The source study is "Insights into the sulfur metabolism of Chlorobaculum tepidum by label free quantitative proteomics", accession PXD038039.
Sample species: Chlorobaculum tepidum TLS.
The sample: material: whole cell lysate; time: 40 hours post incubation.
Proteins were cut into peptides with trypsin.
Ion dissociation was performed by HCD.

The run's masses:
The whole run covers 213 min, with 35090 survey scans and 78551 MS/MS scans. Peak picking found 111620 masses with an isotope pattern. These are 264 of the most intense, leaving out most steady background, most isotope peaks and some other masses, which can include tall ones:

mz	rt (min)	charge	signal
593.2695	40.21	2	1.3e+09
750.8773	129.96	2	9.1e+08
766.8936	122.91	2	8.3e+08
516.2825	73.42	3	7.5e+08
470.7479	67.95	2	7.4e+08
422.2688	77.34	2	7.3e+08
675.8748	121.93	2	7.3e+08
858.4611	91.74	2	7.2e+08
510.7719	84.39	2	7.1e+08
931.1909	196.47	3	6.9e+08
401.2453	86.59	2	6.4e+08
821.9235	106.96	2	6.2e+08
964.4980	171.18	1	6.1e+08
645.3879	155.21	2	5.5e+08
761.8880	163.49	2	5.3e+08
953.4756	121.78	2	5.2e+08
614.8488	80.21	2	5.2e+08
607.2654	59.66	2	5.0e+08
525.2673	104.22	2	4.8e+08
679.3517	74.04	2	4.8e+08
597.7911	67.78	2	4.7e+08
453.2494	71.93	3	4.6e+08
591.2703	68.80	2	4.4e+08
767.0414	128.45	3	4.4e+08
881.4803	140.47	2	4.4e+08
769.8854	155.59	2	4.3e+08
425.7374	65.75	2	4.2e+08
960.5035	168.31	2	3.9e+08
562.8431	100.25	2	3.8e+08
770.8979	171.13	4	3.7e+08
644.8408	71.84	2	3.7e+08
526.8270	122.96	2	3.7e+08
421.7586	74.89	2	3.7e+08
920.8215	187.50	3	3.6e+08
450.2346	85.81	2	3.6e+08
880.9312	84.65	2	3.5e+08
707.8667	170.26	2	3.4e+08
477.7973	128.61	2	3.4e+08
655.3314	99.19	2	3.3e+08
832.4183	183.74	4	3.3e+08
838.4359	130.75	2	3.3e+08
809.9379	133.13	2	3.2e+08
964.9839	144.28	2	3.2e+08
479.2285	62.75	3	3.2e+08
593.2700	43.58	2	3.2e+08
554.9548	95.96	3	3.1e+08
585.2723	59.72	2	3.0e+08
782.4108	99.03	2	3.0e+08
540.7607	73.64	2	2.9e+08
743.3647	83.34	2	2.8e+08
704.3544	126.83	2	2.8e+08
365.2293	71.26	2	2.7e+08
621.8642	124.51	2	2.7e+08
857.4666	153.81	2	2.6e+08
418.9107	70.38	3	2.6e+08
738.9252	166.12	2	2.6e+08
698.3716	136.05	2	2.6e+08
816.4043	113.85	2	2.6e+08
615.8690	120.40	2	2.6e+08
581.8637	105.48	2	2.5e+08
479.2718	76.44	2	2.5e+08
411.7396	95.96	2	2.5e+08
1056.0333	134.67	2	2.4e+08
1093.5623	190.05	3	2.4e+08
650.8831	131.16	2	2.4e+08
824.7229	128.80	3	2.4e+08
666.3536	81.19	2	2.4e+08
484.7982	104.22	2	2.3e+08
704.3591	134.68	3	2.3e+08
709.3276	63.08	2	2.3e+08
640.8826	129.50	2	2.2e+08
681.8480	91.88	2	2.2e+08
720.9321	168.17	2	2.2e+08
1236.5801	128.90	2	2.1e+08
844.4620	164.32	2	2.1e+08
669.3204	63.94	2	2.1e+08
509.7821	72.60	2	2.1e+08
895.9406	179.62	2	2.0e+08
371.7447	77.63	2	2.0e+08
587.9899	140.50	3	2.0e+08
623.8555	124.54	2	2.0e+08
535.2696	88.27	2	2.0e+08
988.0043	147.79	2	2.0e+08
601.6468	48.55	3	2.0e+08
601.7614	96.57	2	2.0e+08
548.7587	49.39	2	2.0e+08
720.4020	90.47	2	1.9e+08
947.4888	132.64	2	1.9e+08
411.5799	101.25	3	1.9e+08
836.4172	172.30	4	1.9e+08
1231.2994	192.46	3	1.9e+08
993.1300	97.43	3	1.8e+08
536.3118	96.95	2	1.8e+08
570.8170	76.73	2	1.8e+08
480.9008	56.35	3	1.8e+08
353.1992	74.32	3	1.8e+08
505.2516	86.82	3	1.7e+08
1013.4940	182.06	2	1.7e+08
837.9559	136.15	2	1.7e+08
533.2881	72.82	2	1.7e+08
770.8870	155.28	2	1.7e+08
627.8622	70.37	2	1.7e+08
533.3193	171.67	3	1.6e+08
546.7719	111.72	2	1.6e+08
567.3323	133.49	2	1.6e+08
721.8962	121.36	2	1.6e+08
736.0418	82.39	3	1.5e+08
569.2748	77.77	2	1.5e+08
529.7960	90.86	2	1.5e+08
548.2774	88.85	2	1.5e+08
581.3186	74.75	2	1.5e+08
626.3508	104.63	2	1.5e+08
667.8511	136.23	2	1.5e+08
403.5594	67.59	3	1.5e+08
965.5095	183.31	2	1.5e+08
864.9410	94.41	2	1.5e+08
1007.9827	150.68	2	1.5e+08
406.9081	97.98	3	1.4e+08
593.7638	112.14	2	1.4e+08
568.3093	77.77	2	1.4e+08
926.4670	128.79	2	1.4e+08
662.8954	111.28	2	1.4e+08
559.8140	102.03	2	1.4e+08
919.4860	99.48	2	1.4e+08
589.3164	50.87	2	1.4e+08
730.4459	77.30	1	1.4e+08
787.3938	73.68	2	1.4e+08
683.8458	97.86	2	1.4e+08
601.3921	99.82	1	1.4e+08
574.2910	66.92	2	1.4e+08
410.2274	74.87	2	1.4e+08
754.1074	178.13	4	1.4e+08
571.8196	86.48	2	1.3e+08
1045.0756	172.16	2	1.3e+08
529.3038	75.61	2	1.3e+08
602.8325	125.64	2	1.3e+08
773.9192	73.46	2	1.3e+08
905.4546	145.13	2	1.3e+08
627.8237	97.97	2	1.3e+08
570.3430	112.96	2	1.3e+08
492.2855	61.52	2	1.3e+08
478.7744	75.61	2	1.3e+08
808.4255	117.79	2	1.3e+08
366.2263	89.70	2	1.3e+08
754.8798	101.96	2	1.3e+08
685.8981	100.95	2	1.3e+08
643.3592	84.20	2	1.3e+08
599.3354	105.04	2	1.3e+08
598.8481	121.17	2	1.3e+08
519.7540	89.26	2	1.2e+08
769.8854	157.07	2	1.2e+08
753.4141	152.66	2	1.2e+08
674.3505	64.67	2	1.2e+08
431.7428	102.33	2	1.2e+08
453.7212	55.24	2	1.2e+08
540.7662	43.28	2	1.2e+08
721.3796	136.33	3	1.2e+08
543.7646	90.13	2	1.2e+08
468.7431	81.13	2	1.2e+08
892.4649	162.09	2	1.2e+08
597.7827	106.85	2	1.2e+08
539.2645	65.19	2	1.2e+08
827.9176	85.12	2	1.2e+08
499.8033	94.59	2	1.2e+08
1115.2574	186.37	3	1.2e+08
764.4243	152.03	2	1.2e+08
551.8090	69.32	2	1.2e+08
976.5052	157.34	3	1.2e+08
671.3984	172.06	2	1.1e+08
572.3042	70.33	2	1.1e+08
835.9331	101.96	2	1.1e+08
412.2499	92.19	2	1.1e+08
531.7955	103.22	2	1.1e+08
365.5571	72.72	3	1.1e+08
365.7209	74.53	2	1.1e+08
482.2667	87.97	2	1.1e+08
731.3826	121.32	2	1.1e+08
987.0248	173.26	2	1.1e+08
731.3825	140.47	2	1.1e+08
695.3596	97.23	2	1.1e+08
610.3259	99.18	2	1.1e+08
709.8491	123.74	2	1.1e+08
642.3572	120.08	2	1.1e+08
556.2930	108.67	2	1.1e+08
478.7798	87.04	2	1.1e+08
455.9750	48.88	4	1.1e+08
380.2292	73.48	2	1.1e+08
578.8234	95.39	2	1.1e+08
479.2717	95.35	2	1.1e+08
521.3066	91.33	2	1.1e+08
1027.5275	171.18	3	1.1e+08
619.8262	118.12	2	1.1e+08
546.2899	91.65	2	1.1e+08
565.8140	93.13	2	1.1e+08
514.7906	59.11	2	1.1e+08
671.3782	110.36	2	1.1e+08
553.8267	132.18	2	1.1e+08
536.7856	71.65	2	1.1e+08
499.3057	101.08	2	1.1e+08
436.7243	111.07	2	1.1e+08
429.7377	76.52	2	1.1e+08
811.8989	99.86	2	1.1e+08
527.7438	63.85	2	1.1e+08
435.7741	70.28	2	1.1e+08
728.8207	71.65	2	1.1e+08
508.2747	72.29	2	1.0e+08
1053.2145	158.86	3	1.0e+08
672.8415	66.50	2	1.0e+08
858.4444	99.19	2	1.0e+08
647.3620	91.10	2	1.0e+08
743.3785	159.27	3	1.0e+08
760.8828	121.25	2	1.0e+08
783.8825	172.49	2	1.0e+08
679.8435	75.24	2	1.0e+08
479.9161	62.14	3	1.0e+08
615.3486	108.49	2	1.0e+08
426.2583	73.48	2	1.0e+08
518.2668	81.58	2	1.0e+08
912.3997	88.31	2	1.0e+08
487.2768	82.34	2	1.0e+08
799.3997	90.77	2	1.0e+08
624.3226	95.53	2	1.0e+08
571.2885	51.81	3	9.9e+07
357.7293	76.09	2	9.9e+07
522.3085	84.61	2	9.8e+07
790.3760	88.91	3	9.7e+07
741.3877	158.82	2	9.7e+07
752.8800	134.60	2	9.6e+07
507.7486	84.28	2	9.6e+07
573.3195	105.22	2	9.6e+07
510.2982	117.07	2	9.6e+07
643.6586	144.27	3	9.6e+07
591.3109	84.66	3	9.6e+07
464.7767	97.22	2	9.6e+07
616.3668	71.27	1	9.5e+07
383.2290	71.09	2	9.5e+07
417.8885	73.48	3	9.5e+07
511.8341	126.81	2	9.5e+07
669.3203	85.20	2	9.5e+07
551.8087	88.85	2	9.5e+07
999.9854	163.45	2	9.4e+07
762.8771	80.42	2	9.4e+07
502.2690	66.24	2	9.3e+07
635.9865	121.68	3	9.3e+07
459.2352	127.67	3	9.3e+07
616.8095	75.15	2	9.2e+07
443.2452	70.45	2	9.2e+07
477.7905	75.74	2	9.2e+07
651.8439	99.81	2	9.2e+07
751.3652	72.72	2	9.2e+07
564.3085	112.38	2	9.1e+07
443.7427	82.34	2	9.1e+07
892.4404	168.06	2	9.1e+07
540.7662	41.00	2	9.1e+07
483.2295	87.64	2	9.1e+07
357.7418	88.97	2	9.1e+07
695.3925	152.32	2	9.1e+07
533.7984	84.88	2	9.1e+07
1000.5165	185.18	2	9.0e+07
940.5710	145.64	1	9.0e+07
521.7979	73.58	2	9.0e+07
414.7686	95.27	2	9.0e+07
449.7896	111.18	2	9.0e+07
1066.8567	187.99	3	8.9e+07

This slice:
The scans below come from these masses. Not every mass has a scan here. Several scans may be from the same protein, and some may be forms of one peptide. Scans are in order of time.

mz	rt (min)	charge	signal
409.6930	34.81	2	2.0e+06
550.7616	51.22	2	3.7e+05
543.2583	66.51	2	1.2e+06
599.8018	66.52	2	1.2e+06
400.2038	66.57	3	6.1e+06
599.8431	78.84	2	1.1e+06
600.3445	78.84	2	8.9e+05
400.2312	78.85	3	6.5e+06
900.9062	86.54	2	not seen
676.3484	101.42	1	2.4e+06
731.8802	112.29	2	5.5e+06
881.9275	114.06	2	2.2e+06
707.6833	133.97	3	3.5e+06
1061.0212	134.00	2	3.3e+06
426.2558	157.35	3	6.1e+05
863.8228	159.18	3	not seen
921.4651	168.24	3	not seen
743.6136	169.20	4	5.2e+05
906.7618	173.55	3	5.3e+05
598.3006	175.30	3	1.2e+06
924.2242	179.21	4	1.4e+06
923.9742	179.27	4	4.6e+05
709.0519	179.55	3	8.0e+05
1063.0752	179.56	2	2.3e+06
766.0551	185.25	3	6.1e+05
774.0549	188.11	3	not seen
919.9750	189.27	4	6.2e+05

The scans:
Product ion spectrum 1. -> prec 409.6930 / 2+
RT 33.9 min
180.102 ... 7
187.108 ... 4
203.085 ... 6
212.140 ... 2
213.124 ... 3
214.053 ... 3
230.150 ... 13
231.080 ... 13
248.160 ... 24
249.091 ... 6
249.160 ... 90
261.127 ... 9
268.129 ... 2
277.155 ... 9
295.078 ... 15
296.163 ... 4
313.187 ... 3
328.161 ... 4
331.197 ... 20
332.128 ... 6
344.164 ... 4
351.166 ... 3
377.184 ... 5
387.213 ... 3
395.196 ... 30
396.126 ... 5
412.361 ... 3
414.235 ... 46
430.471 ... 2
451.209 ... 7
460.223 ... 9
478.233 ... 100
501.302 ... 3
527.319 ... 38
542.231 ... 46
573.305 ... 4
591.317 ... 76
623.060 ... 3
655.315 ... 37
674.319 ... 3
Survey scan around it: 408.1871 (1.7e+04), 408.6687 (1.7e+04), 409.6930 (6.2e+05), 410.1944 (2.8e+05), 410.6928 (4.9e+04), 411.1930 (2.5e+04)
Fragment ions: none
Plausible peptides: unknown

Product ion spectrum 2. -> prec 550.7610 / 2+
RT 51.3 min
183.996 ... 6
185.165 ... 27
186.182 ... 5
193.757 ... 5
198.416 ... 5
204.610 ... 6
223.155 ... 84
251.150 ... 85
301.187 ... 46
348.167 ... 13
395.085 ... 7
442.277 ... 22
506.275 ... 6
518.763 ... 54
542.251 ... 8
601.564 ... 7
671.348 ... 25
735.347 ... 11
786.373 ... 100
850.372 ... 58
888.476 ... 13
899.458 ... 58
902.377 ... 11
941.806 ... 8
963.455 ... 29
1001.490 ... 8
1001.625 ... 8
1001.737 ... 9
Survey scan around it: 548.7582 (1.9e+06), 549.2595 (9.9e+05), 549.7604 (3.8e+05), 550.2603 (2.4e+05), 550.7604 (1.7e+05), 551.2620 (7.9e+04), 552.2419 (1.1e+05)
Fragment ions: 506.275: y4 | 735.347: y6 | 850.372: y7 | 963.455: y8 | 251.150: b2 | 442.277: y4-CH4SO | 671.348: y6-CH4SO | 786.373: y7-CH4SO | 899.458: y8-CH4SO | 348.167: b3-H2O | 223.155: a2 | 518.763: precursor-CH4SO++ | 542.251: precursor-NH3++
Plausible peptides:
1. HLDNDLM[+15.9949]AR, confident, 99%
Protein: Uncharacterized protein (CT1304, Q8KCV6)

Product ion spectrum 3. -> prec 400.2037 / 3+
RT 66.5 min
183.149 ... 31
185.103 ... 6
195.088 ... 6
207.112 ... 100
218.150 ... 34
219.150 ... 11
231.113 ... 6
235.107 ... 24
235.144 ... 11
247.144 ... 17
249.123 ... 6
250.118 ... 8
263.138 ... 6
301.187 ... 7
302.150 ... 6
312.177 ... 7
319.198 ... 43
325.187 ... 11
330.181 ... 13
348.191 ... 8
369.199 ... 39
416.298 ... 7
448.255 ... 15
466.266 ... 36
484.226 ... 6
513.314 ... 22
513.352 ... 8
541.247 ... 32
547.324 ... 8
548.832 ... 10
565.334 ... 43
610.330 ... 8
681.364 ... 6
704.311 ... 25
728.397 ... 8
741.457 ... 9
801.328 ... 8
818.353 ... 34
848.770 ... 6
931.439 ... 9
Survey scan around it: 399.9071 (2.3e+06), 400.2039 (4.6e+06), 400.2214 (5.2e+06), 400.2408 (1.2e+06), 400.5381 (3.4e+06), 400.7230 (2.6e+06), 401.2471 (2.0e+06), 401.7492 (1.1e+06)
Fragment ions: 312.177: y2 | 369.199: y3 | 185.103: y3++ | 484.226: y4 | 541.247: y5 | 704.311: y6 | 818.353: y7 | 931.439: y8 | 801.328: y7-NH3 | 325.187: internal PIN
Plausible peptides:
1. LGPINYGDGHR, confident, 99%
Protein: ATP-dependent zinc metalloprotease FtsH (ftsH-2, Q8KFM5)
Likely also present: AYVFTAK [z=2] - 218.150: y2 | 235.107: b2 | 319.198: y3 | 466.266: y4 | 565.334: y5 | 728.397: y6

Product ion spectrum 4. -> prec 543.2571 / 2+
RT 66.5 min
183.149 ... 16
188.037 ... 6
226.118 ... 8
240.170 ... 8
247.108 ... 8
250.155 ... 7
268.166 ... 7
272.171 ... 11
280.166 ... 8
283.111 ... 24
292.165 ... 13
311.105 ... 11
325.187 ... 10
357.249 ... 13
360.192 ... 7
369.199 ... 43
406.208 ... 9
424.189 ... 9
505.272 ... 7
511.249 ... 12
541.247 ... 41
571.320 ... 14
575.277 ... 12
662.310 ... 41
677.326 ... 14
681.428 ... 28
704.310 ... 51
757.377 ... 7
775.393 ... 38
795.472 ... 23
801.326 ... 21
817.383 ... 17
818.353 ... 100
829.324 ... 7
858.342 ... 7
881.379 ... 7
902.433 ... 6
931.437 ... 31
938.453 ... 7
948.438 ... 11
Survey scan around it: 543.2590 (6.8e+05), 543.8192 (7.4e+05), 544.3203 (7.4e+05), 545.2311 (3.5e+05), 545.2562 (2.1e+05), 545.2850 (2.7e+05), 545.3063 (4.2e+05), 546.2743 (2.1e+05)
Relative to scan 3, the neutral mass is about 113.09 Da lighter. Recurring here: that scan's y3, y5, y6, y7 and y8.
Fragment ions: 369.199: y3 | 541.247: y5 | 704.310: y6 | 818.353: y7 | 931.437: y8 | 268.166: b3 | 801.326: y7-NH3 | 250.155: b3-H2O | 240.170: a3 | 325.187: internal PIN
Plausible peptides:
1. GPINYGDGHR, confident, 99%
Protein: ATP-dependent zinc metalloprotease FtsH (ftsH-2, Q8KFM5)

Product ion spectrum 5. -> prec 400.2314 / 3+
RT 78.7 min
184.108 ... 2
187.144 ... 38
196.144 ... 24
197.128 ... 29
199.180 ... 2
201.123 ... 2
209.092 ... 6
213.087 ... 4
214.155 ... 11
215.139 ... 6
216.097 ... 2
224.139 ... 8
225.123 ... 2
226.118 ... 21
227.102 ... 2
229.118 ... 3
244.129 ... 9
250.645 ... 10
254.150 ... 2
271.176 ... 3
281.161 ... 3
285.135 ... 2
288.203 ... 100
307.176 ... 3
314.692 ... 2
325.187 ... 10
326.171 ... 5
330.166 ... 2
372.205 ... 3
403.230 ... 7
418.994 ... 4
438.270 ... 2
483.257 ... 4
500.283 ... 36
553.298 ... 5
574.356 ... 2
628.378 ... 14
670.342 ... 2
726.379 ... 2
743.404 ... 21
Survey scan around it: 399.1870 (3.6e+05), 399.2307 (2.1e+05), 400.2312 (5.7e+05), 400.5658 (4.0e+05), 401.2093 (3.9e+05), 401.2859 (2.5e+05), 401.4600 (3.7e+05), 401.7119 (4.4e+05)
Fragment ions: 288.203: y2 | 403.230: y3 | 500.283: y4 | 250.645: y4++ | 628.378: y5 | 314.692: y5++ | 743.404: y6 | 372.205: y6++ | 271.176: y2-NH3 | 483.257: y4-NH3 | 726.379: y6-NH3 | 224.139: b2-H2O | 225.123: b2-NH3 | 325.187: b3-H2O | 326.171: b3-NH3 | 438.270: b4-H2O | 553.298: b5-H2O | 214.155: a2 | 187.144: internal IT-CO | 197.128: internal IT-H2O | 201.123: internal ID-CO | 213.087: internal PD | 215.139: internal IT | 229.118: internal ID | 244.129: internal DK | 330.166: internal TID
Plausible peptides:
1. QITIDKPDIR, confident, 99%
Protein: ATP-dependent zinc metalloprotease FtsH (ftsH-2, Q8KFM5)

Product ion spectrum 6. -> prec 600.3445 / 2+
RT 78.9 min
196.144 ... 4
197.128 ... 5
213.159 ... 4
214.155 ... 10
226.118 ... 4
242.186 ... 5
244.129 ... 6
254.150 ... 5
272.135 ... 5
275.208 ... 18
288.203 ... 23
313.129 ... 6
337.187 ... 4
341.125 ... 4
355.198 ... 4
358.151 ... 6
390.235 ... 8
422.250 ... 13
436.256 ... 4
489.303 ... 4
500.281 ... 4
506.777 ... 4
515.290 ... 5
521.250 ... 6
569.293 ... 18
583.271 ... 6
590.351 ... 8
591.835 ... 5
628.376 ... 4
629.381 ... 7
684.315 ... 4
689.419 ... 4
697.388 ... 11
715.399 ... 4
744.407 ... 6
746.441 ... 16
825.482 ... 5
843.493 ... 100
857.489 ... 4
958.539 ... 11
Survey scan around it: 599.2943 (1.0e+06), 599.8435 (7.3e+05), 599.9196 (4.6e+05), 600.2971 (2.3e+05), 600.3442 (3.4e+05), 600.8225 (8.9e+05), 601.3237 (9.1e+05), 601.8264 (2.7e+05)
Fragment ions: 288.203: y2 | 500.281: y4 | 628.376: y5 | 214.155: a2 | 629.381: y5 M+1
Plausible peptides:
1. QITIDKPDIR selected as M+1, likely, 65%
2. anything else, unlikely, 35%
Protein: ATP-dependent zinc metalloprotease FtsH (ftsH-2, Q8KFM5), if the peptide is right

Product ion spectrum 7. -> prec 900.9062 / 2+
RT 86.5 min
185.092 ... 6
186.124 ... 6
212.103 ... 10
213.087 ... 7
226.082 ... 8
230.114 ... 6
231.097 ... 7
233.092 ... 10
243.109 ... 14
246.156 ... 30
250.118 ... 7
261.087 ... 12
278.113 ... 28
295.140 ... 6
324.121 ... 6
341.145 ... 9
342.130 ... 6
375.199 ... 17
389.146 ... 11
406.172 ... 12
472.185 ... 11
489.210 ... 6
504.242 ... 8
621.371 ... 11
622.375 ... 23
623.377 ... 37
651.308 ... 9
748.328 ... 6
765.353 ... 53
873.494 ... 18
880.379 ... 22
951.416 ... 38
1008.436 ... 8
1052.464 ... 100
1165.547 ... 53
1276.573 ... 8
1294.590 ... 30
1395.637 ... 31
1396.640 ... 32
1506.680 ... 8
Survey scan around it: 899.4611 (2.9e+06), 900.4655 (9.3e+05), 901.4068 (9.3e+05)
Fragment ions: 246.156: y2 | 375.199: y3 | 504.242: y4 | 651.308: y5 | 765.353: y6 | 880.379: y7 | 951.416: y8 | 1052.464: y9 | 1165.547: y10 | 1294.590: y11 | 1395.637: y12 | 278.113: b2 | 406.172: b3 | 748.328: y6-NH3 | 1276.573: y11-H2O | 1506.680: y13-NH3 | 261.087: b2-NH3 | 389.146: b3-NH3 | 489.210: b4-H2O | 250.118: a2 | 212.103: internal QT-H2O | 213.087: internal TE-H2O | 230.114: internal QT | 231.097: internal TE | 243.109: internal NQ | 1396.640: y12 M+1
Plausible peptides:
1. YNQTEITADNFEEAR, confident, 99%
Protein: ATP-dependent zinc metalloprotease FtsH (ftsH-2, Q8KFM5)

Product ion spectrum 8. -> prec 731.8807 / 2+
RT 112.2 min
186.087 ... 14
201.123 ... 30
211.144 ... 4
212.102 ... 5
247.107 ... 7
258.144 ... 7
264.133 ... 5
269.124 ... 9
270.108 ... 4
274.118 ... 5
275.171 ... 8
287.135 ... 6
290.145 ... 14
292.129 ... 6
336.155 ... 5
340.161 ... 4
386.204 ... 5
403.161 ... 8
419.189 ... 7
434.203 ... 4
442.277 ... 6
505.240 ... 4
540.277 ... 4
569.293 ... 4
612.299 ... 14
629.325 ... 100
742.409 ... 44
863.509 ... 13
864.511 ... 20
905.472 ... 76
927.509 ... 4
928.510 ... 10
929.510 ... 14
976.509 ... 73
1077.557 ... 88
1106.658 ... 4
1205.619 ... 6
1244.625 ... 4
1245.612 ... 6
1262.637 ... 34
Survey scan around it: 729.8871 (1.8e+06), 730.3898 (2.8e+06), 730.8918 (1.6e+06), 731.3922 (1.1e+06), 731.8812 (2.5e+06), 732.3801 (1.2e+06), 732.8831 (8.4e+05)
Fragment ions: 290.145: y2 | 419.189: y3 | 629.325: y5 | 742.409: y6 | 905.472: y7 | 976.509: y8 | 1077.557: y9 | 1205.619: y10 | 1262.637: y11 | 201.123: b2 | 258.144: b3 | 386.204: b4 | 612.299: y5-NH3 | 1244.625: y11-H2O | 1245.612: y11-NH3 | 540.277: b6-H2O | 186.087: internal GQ | 211.144: internal LP | 269.124: internal GQT-H2O | 287.135: internal GQT | 336.155: internal TAY
Plausible peptides:
1. SLGQTAYLPLEDR, confident, 99%
Protein: ATP-dependent zinc metalloprotease FtsH (ftsH-2, Q8KFM5)

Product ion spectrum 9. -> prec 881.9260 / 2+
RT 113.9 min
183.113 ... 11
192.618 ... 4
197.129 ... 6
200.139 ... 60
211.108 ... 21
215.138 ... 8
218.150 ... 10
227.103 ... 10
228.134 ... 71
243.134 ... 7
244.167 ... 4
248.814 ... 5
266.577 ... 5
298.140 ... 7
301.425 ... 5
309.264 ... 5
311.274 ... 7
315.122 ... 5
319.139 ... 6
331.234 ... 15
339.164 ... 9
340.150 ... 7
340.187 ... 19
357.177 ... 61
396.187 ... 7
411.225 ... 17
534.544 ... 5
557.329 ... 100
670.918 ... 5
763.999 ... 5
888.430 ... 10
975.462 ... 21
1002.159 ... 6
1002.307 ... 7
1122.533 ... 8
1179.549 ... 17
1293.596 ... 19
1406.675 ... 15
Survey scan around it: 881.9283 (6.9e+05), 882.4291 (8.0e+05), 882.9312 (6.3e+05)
Fragment ions: 218.150: y2 | 331.234: y3 | 557.329: y5 | 888.430: y8 | 975.462: y9 | 1122.533: y10 | 1179.549: y11 | 1293.596: y12 | 1406.675: y13 | 228.134: b2 | 357.177: b3 | 211.108: b2-NH3 | 339.164: b3-H2O | 340.150: b3-NH3 | 200.139: a2 | 215.138: internal LE-CO | 227.103: internal PE | 243.134: internal LE | 319.139: internal NGF | 340.187: internal PEL | 411.225: internal PELA
Plausible peptides:
1. NLEINGFSESDPELAK, confident, 99%
Protein: Uncharacterized protein (CT1304, Q8KCV6)

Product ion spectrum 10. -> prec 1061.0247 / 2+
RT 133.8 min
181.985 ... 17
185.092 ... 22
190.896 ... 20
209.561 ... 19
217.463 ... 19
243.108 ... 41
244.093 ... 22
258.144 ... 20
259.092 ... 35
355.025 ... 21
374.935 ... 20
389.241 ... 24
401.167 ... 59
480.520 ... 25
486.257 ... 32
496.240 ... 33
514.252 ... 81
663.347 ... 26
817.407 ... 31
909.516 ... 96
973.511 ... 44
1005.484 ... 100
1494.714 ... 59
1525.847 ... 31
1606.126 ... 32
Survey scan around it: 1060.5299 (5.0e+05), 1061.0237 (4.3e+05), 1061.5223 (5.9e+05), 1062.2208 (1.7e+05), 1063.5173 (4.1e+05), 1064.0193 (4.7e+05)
Fragment ions: 389.241: y3 | 817.407: y8 | 1005.484: y10 | 1494.714: y14 | 401.167: b4 | 514.252: b5 | 258.144: y2-H2O | 486.257: y4-H2O | 496.240: b5-H2O | 244.093: internal NE | 259.092: internal EE
Plausible peptides:
1. AAEELIFNEVSTGAANDIEK, probable, 90%
Protein: ATP-dependent zinc metalloprotease FtsH (ftsH-2, Q8KFM5)

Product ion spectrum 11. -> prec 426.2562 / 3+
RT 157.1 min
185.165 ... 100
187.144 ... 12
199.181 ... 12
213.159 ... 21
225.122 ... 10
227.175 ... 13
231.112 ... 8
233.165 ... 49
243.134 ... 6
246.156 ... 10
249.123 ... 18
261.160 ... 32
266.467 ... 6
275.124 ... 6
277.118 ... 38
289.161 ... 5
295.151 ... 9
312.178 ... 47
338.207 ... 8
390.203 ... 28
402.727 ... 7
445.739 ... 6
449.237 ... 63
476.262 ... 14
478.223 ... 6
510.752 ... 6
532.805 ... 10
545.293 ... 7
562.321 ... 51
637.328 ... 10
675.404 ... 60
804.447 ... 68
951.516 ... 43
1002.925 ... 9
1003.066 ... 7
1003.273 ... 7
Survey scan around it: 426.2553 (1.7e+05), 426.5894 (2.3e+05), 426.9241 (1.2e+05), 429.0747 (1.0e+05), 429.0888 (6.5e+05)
Fragment ions: 312.178: y2 | 449.237: y3 | 225.122: y3++ | 562.321: y4 | 675.404: y5 | 338.207: y5++ | 804.447: y6 | 402.727: y6++ | 951.516: y7 | 476.262: y7++ | 532.805: y8++ | 213.159: b2 | 295.151: y2-NH3 | 545.293: y4-NH3 | 185.165: a2 | 199.181: internal IL-CO | 227.175: internal IL | 233.165: internal LF-CO | 243.134: internal EL | 249.123: internal FE-CO | 261.160: internal LF | 275.124: internal HH | 277.118: internal FE | 390.203: internal LFE
Plausible peptides:
1. VILFELLHHR, confident, 99%
Protein: Uncharacterized protein (CT1304, Q8KCV6)

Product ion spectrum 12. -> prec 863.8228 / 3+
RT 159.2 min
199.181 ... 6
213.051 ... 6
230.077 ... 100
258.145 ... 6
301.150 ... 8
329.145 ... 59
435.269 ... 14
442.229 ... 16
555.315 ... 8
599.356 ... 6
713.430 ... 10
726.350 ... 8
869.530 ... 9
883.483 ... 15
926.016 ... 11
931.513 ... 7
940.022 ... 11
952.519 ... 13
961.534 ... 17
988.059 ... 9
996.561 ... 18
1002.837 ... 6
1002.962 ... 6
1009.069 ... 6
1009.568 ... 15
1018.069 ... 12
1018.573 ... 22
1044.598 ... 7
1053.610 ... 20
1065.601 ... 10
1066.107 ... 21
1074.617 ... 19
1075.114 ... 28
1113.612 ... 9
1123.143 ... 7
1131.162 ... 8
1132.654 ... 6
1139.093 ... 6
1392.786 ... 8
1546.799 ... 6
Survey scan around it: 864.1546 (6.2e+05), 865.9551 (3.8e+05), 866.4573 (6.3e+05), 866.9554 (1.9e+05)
Fragment ions: 869.530: y8 | 435.269: y8++ | 926.016: y17++ | 961.534: y18++ | 1018.069: y19++ | 1074.617: y20++ | 1131.162: y21++ | 230.077: b2 | 329.145: b3 | 442.229: b4 | 555.315: b5 | 952.519: y18-H2O++ | 1009.069: y19-H2O++ | 1009.568: y19-NH3++ | 1065.601: y20-H2O++ | 1066.107: y20-NH3++ | 213.051: b2-NH3 | 301.150: a3 | 1018.573: y19++ M+1 | 1075.114: y20++ M+1
Plausible peptides:
1. DNVILIAATNRPDVLDSALLRPGR, probable, 90%
Protein: ATP-dependent zinc metalloprotease FtsH (ftsH-2, Q8KFM5)

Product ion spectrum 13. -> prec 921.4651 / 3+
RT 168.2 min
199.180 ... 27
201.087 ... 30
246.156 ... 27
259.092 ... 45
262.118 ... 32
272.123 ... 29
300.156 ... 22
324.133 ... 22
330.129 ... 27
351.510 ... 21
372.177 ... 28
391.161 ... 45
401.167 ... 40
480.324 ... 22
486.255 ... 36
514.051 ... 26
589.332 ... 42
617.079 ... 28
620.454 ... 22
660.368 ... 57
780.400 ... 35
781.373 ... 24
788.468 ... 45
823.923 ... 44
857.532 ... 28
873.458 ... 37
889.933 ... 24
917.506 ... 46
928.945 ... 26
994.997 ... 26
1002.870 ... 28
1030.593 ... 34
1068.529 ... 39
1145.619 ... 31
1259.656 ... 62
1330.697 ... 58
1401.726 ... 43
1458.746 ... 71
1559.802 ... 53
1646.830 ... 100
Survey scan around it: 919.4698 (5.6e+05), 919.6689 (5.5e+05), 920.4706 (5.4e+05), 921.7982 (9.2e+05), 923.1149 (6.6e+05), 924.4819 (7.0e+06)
Compared with scan 10, this peptide measures about 641.34 Da heavier. Shared peaks include that scan's b4. Shifted by that mass: scan 10's y3 to 1030.593 (y9 here), y8 to 1458.746 (y14 here), y10 to 1646.830 (y16 here).
Fragment ions: 246.156: y2 | 589.332: y5 | 660.368: y6 | 788.468: y7 | 917.506: y8 | 1030.593: y9 | 1145.619: y10 | 1259.656: y11 | 1330.697: y12 | 1401.726: y13 | 1458.746: y14 | 1559.802: y15 | 780.400: y15++ | 1646.830: y16 | 823.923: y16++ | 873.458: y17++ | 994.997: y19++ | 1068.529: y20++ | 272.123: b3 | 401.167: b4 | 201.087: internal AE | 259.092: internal EE | 262.118: internal FN | 330.129: internal AEE | 372.177: internal EEL | 391.161: internal FNE | 486.255: internal DIEK
Plausible peptides:
1. AAEELIFNEVSTGAANDIEKATEIAR, confident, 99%
Protein: ATP-dependent zinc metalloprotease FtsH (ftsH-2, Q8KFM5)

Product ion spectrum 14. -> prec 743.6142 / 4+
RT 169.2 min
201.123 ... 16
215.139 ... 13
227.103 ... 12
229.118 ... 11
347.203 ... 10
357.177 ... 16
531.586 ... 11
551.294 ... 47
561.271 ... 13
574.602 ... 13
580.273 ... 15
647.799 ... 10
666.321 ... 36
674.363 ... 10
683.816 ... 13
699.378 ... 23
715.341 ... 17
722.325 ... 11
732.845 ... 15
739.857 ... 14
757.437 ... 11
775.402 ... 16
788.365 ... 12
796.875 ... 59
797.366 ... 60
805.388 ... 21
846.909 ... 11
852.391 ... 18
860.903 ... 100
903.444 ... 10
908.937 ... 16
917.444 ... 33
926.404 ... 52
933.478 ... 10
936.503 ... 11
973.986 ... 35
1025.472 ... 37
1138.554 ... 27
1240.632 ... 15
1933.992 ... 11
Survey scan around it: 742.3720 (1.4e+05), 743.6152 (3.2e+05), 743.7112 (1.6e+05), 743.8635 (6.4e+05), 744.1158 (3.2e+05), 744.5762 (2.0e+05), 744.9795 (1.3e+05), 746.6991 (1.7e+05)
Fragment ions: 347.203: y3 | 551.294: y5 | 666.321: y6 | 797.366: y7 | 926.404: y8 | 1025.472: y9 | 1138.554: y10 | 722.325: b9 | 739.857: b15++ | 796.875: b16++ | 531.586: b16+++ | 860.903: b17++ | 917.444: b18++ | 973.986: b19++ | 561.271: y10-NH3++ | 788.365: b16-NH3++ | 852.391: b17-NH3++ | 908.937: b18-NH3++ | 201.123: internal VE-CO | 215.139: internal TL | 229.118: internal VE
Plausible peptides:
1. GAGLGGGHDEREQTLNQLLVEMDGFTAR, probable, 90%
Protein: ATP-dependent zinc metalloprotease FtsH (ftsH-2, Q8KFM5)

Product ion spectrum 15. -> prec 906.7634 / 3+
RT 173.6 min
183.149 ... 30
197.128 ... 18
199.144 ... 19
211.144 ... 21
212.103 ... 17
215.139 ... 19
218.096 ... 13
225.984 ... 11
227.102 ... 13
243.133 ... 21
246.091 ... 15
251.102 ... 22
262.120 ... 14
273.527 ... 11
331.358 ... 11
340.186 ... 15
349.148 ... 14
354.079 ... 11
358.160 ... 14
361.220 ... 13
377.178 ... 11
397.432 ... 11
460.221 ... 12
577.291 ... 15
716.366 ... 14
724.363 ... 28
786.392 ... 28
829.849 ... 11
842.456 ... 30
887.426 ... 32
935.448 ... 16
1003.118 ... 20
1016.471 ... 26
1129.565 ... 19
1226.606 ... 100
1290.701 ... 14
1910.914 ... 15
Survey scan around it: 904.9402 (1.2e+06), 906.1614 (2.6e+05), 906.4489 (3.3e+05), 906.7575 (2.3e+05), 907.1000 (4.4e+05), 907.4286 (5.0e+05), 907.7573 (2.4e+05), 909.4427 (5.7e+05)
Fragment ions: 361.220: y3 | 577.291: y5 | 724.363: y6 | 887.426: y7 | 1016.471: y8 | 1226.606: y10 | 262.120: a3 | 340.186: internal PLE | 349.148: internal NYA
Plausible peptides:
1. TMGVDQAVNYANDLPLEYFSEVSR, probable, 90%
Protein: Uncharacterized protein (CT1304, Q8KCV6)

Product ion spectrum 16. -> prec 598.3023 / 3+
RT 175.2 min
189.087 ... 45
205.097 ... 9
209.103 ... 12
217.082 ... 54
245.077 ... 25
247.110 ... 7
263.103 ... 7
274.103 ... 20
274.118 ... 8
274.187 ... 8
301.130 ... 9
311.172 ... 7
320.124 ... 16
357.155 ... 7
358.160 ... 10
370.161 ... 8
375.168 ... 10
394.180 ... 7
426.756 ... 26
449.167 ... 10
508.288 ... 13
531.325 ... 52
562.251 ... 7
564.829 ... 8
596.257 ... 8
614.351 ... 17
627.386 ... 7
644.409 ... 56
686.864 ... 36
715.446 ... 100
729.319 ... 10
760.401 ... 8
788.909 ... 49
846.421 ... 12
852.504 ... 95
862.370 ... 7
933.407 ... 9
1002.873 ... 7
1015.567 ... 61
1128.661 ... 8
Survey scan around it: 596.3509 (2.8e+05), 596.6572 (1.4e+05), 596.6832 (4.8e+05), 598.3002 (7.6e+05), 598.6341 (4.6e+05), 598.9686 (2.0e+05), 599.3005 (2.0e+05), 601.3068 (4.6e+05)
Fragment ions: 274.187: y2 | 531.325: y5 | 644.409: y6 | 715.446: y7 | 852.504: y8 | 426.756: y8++ | 1015.567: y9 | 508.288: y9++ | 1128.661: y10 | 564.829: y10++ | 686.864: y12++ | 760.401: y13++ | 788.909: y14++ | 846.421: y15++ | 217.082: b2 | 274.103: b3 | 627.386: y6-NH3 | 189.087: a2 | 205.097: internal GF | 209.103: internal HA | 245.077: internal DE | 263.103: internal FD | 301.130: internal YH | 320.124: internal DGF | 358.160: internal DEL | 449.167: internal GFDE
Plausible peptides:
1. TDGFDELYHAIGSIVR, confident, 99%
Protein: Uncharacterized protein (CT1304, Q8KCV6)

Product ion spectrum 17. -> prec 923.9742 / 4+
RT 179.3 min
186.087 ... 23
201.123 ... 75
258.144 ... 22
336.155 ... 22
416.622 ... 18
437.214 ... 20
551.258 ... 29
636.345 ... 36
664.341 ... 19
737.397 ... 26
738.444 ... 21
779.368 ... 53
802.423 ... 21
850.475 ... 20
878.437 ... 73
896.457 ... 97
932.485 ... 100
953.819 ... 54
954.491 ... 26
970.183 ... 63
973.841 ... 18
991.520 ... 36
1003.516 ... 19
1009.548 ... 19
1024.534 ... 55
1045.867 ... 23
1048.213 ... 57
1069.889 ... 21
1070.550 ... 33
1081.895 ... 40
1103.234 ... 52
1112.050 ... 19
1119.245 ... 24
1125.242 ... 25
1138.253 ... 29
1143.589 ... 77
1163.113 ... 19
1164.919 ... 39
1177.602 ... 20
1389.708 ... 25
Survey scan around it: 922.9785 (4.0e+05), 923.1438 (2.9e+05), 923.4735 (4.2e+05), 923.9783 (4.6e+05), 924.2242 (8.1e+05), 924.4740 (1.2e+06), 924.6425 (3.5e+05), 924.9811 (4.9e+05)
Fragment ions: 636.345: y6 | 737.397: y7 | 850.475: y8 | 802.423: y20+++ | 953.819: y24+++ | 991.520: y25+++ | 1045.867: y26+++ | 1103.234: y28+++ | 1164.919: y30+++ | 201.123: b2 | 258.144: b3 | 336.155: internal TAY
Plausible peptides:
1. SLGQTAYLPLEDRYTQNREYLIAM[+15.9949]ITYALGGR, probable, 90%
Protein: ATP-dependent zinc metalloprotease FtsH (ftsH-2, Q8KFM5)

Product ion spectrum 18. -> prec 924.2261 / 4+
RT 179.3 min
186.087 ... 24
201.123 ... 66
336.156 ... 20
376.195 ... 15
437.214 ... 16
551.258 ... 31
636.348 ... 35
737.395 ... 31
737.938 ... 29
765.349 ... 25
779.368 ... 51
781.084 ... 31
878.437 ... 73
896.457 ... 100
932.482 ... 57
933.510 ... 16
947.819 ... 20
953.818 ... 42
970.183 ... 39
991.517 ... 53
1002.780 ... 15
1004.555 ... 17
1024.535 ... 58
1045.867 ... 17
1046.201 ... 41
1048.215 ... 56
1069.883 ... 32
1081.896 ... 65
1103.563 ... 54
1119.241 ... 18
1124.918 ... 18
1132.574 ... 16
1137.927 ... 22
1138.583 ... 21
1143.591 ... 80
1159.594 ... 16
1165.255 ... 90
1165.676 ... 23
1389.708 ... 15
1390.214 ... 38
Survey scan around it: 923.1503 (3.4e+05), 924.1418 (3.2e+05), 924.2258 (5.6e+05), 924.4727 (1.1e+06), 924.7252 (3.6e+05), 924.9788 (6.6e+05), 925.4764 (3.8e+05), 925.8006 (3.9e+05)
Fragment ions: 636.348: y6 | 737.395: y7 | 953.818: y24+++ | 991.517: y25+++ | 1045.867: y26+++ | 201.123: b2 | 933.510: y9-CH4SO | 1004.555: y10-CH4SO | 1046.201: y26+++ M+1
Plausible peptides:
1. SLGQTAYLPLEDRYTQNREYLIAM[+15.9949]ITYALGGR selected as M+1, possible, 60%
2. anything else, possible, 40%
Protein: ATP-dependent zinc metalloprotease FtsH (ftsH-2, Q8KFM5), if the peptide is right

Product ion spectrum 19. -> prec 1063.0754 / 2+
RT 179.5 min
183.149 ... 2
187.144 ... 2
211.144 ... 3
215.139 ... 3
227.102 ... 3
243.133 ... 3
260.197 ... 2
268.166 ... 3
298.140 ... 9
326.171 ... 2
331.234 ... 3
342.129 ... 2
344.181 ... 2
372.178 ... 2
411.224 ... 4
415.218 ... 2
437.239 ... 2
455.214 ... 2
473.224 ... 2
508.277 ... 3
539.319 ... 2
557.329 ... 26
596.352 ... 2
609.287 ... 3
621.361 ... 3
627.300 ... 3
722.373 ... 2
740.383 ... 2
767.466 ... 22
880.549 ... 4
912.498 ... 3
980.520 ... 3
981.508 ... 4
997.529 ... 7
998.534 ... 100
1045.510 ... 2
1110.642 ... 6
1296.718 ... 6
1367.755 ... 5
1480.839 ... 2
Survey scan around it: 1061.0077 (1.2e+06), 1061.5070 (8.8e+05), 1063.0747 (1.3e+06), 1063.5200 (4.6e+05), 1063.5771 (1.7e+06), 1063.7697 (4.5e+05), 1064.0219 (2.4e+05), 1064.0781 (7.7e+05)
Fragment ions: 260.197: y2 | 331.234: y3 | 557.329: y5 | 767.466: y7 | 880.549: y8 | 1110.642: y10 | 1296.718: y11 | 1367.755: y12 | 1480.839: y13 | 415.218: b4 | 539.319: y5-H2O | 268.166: b3-H2O | 627.300: b6-H2O | 740.383: b7-H2O | 298.140: internal PEA | 326.171: internal TLE-H2O | 344.181: internal TLE | 372.178: internal LEE | 411.224: internal LPEA | 437.239: internal PLPE | 473.224: internal TLEE | 508.277: internal PLPEA | 621.361: internal PLPEAL
Plausible peptides:
1. ATLEETLAWTEIPLPEALK, confident, 99%
Protein: Uncharacterized protein (CT1304, Q8KCV6)

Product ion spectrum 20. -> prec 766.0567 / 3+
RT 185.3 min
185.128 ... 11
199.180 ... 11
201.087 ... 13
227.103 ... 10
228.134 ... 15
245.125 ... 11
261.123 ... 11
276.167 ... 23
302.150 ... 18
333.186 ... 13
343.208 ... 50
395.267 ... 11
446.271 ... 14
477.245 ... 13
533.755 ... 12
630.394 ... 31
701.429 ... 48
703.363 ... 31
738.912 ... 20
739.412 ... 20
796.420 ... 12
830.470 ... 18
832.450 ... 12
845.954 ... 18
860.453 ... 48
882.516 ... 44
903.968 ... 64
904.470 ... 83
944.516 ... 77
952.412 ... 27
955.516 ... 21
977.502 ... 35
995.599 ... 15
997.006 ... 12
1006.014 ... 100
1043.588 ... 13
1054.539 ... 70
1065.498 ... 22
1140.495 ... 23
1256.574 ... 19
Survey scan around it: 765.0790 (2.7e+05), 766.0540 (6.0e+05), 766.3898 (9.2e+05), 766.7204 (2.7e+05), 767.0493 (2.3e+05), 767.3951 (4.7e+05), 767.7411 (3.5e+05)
Fragment ions: 333.186: y3 | 446.271: y4 | 630.394: y6 | 701.429: y7 | 830.470: y8 | 944.516: y9 | 1043.588: y10 | 796.420: y15++ | 860.453: y17++ | 903.968: y18++ | 977.502: y19++ | 1006.014: y20++ | 1054.539: y21++ | 703.363: y21+++ | 1140.495: b12 | 245.125: y2-NH3 | 997.006: y20-H2O++ | 185.128: internal LA | 201.087: internal EA | 228.134: internal NL | 302.150: internal PGF | 904.470: y18++ M+1
Plausible peptides:
1. STPGFSGADLANLVNEAALLASR and a sodium ion in place of a proton (+21.982 Da), position not fixed by the fragments, probable, 90%
Protein: ATP-dependent zinc metalloprotease FtsH (ftsH-2, Q8KFM5)

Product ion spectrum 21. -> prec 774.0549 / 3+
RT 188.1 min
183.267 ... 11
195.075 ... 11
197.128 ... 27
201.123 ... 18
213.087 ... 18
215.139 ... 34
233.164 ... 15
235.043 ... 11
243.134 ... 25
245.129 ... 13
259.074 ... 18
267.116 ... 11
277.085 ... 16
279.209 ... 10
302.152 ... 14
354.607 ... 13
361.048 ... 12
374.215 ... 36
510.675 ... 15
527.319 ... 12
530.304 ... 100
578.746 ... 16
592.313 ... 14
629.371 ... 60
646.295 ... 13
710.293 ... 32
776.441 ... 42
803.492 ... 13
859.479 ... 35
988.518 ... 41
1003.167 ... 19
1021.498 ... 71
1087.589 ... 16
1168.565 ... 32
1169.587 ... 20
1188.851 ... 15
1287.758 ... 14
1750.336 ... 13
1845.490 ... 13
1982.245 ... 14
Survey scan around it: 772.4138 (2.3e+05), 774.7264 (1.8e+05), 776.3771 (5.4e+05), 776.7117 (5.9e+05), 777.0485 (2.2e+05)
Fragment ions: 374.215: y4 | 530.304: y6 | 629.371: y7 | 776.441: y8 | 197.128: b2 | 1021.498: b10 | 1168.565: b11 | 859.479: y9-CH4SO | 988.518: y10-CH4SO | 1087.589: y11-CH4SO | 592.313: internal PFFSI
Plausible peptides:
1. VPFFSISGADFVEM[+15.9949]FVGVGAAR selected as M+1, probable, 90%
Protein: ATP-dependent zinc metalloprotease FtsH (ftsH-2, Q8KFM5)

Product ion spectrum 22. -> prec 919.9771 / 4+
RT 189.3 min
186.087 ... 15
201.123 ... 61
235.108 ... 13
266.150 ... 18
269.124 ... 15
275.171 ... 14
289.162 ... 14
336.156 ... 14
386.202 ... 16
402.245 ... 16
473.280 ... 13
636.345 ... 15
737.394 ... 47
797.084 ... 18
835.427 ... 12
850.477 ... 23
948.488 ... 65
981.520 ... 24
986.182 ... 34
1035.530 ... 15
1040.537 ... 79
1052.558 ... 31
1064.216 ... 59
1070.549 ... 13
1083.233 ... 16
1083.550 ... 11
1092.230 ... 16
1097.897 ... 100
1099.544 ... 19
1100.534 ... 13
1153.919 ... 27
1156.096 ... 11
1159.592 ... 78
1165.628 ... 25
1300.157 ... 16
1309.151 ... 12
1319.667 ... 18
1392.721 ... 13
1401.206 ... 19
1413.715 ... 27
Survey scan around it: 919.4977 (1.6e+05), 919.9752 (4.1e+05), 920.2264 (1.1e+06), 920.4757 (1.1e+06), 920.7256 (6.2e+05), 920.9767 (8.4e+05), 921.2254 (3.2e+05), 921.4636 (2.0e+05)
Relative to scan 17, the neutral mass is about 15.99 Da lighter. The peaks in common include that scan's b2, y6, y7 and y8. Moved by the same mass, divided by the ion's charge: scan 17's y20+++ to 797.084, y24+++ to 948.488, y25+++ to 986.182, y26+++ to 1040.537, y28+++ to 1097.897.
Fragment ions: 289.162: y3 | 402.245: y4 | 473.280: y5 | 636.345: y6 | 737.394: y7 | 850.477: y8 | 981.520: y9 | 1052.558: y10 | 1165.628: y11 | 797.084: y20+++ | 835.427: y21+++ | 948.488: y24+++ | 986.182: y25+++ | 1040.537: y26+++ | 1064.216: y27+++ | 1097.897: y28+++ | 1159.592: y30+++ | 201.123: b2 | 386.202: b4 | 1413.715: y24-NH3++ | 186.087: internal GQ | 235.108: internal AY | 336.156: internal TAY
Plausible peptides:
1. SLGQTAYLPLEDRYTQNREYLIAMITYALGGR, confident, 99%
Protein: ATP-dependent zinc metalloprotease FtsH (ftsH-2, Q8KFM5)

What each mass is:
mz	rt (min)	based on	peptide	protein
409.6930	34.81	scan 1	not assigned	-
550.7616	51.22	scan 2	HLDNDLM[+15.9949]AR	Uncharacterized protein (Q8KCV6)
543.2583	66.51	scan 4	GPINYGDGHR	ftsH-2
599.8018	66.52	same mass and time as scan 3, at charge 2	LGPINYGDGHR	ftsH-2
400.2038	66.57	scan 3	LGPINYGDGHR	ftsH-2
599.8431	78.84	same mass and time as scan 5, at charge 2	QITIDKPDIR	ftsH-2
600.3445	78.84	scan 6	QITIDKPDIR selected as M+1 (uncertain)	ftsH-2, if the peptide is right
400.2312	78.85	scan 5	QITIDKPDIR	ftsH-2
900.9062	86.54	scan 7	YNQTEITADNFEEAR	ftsH-2
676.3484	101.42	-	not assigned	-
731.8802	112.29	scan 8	SLGQTAYLPLEDR	ftsH-2
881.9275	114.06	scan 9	NLEINGFSESDPELAK	Uncharacterized protein (Q8KCV6)
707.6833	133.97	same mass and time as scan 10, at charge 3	AAEELIFNEVSTGAANDIEK	ftsH-2
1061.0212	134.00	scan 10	AAEELIFNEVSTGAANDIEK	ftsH-2
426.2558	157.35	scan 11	VILFELLHHR	Uncharacterized protein (Q8KCV6)
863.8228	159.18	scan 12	DNVILIAATNRPDVLDSALLRPGR	ftsH-2
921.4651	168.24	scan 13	AAEELIFNEVSTGAANDIEKATEIAR	ftsH-2
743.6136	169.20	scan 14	GAGLGGGHDEREQTLNQLLVEMDGFTAR	ftsH-2
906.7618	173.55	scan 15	TMGVDQAVNYANDLPLEYFSEVSR	Uncharacterized protein (Q8KCV6)
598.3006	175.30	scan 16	TDGFDELYHAIGSIVR	Uncharacterized protein (Q8KCV6)
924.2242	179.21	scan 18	SLGQTAYLPLEDRYTQNREYLIAM[+15.9949]ITYALGGR selected as M+1 (uncertain)	ftsH-2, if the peptide is right
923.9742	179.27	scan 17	SLGQTAYLPLEDRYTQNREYLIAM[+15.9949]ITYALGGR	ftsH-2
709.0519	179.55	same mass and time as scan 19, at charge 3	ATLEETLAWTEIPLPEALK	Uncharacterized protein (Q8KCV6)
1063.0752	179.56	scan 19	ATLEETLAWTEIPLPEALK	Uncharacterized protein (Q8KCV6)
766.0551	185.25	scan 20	STPGFSGADLANLVNEAALLASR with a sodium ion in place of a proton (+21.982 Da); the site is not settled	ftsH-2
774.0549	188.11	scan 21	VPFFSISGADFVEM[+15.9949]FVGVGAAR selected as M+1	ftsH-2
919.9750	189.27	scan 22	SLGQTAYLPLEDRYTQNREYLIAMITYALGGR	ftsH-2

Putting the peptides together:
- Scans 2, 9, 11, 15, 16 and 19: 6 peptides of Uncharacterized protein (CT1304, Q8KCV6). These scans cover residues 2-20, 42-57, 83-115, 128-137 and 158-173 of its 185 residues.
- Scans 3, 4, 5, 7, 8, 10, 12, 13, 14, 17, 20, 21 and 22: 12 peptides of ATP-dependent zinc metalloprotease FtsH (ftsH-2, Q8KFM5). These scans cover residues 268-289, 318-369, 373-382, 409-446, 499-556 and 568-578 of its 659 residues. Scans 6 and 18 may belong here too.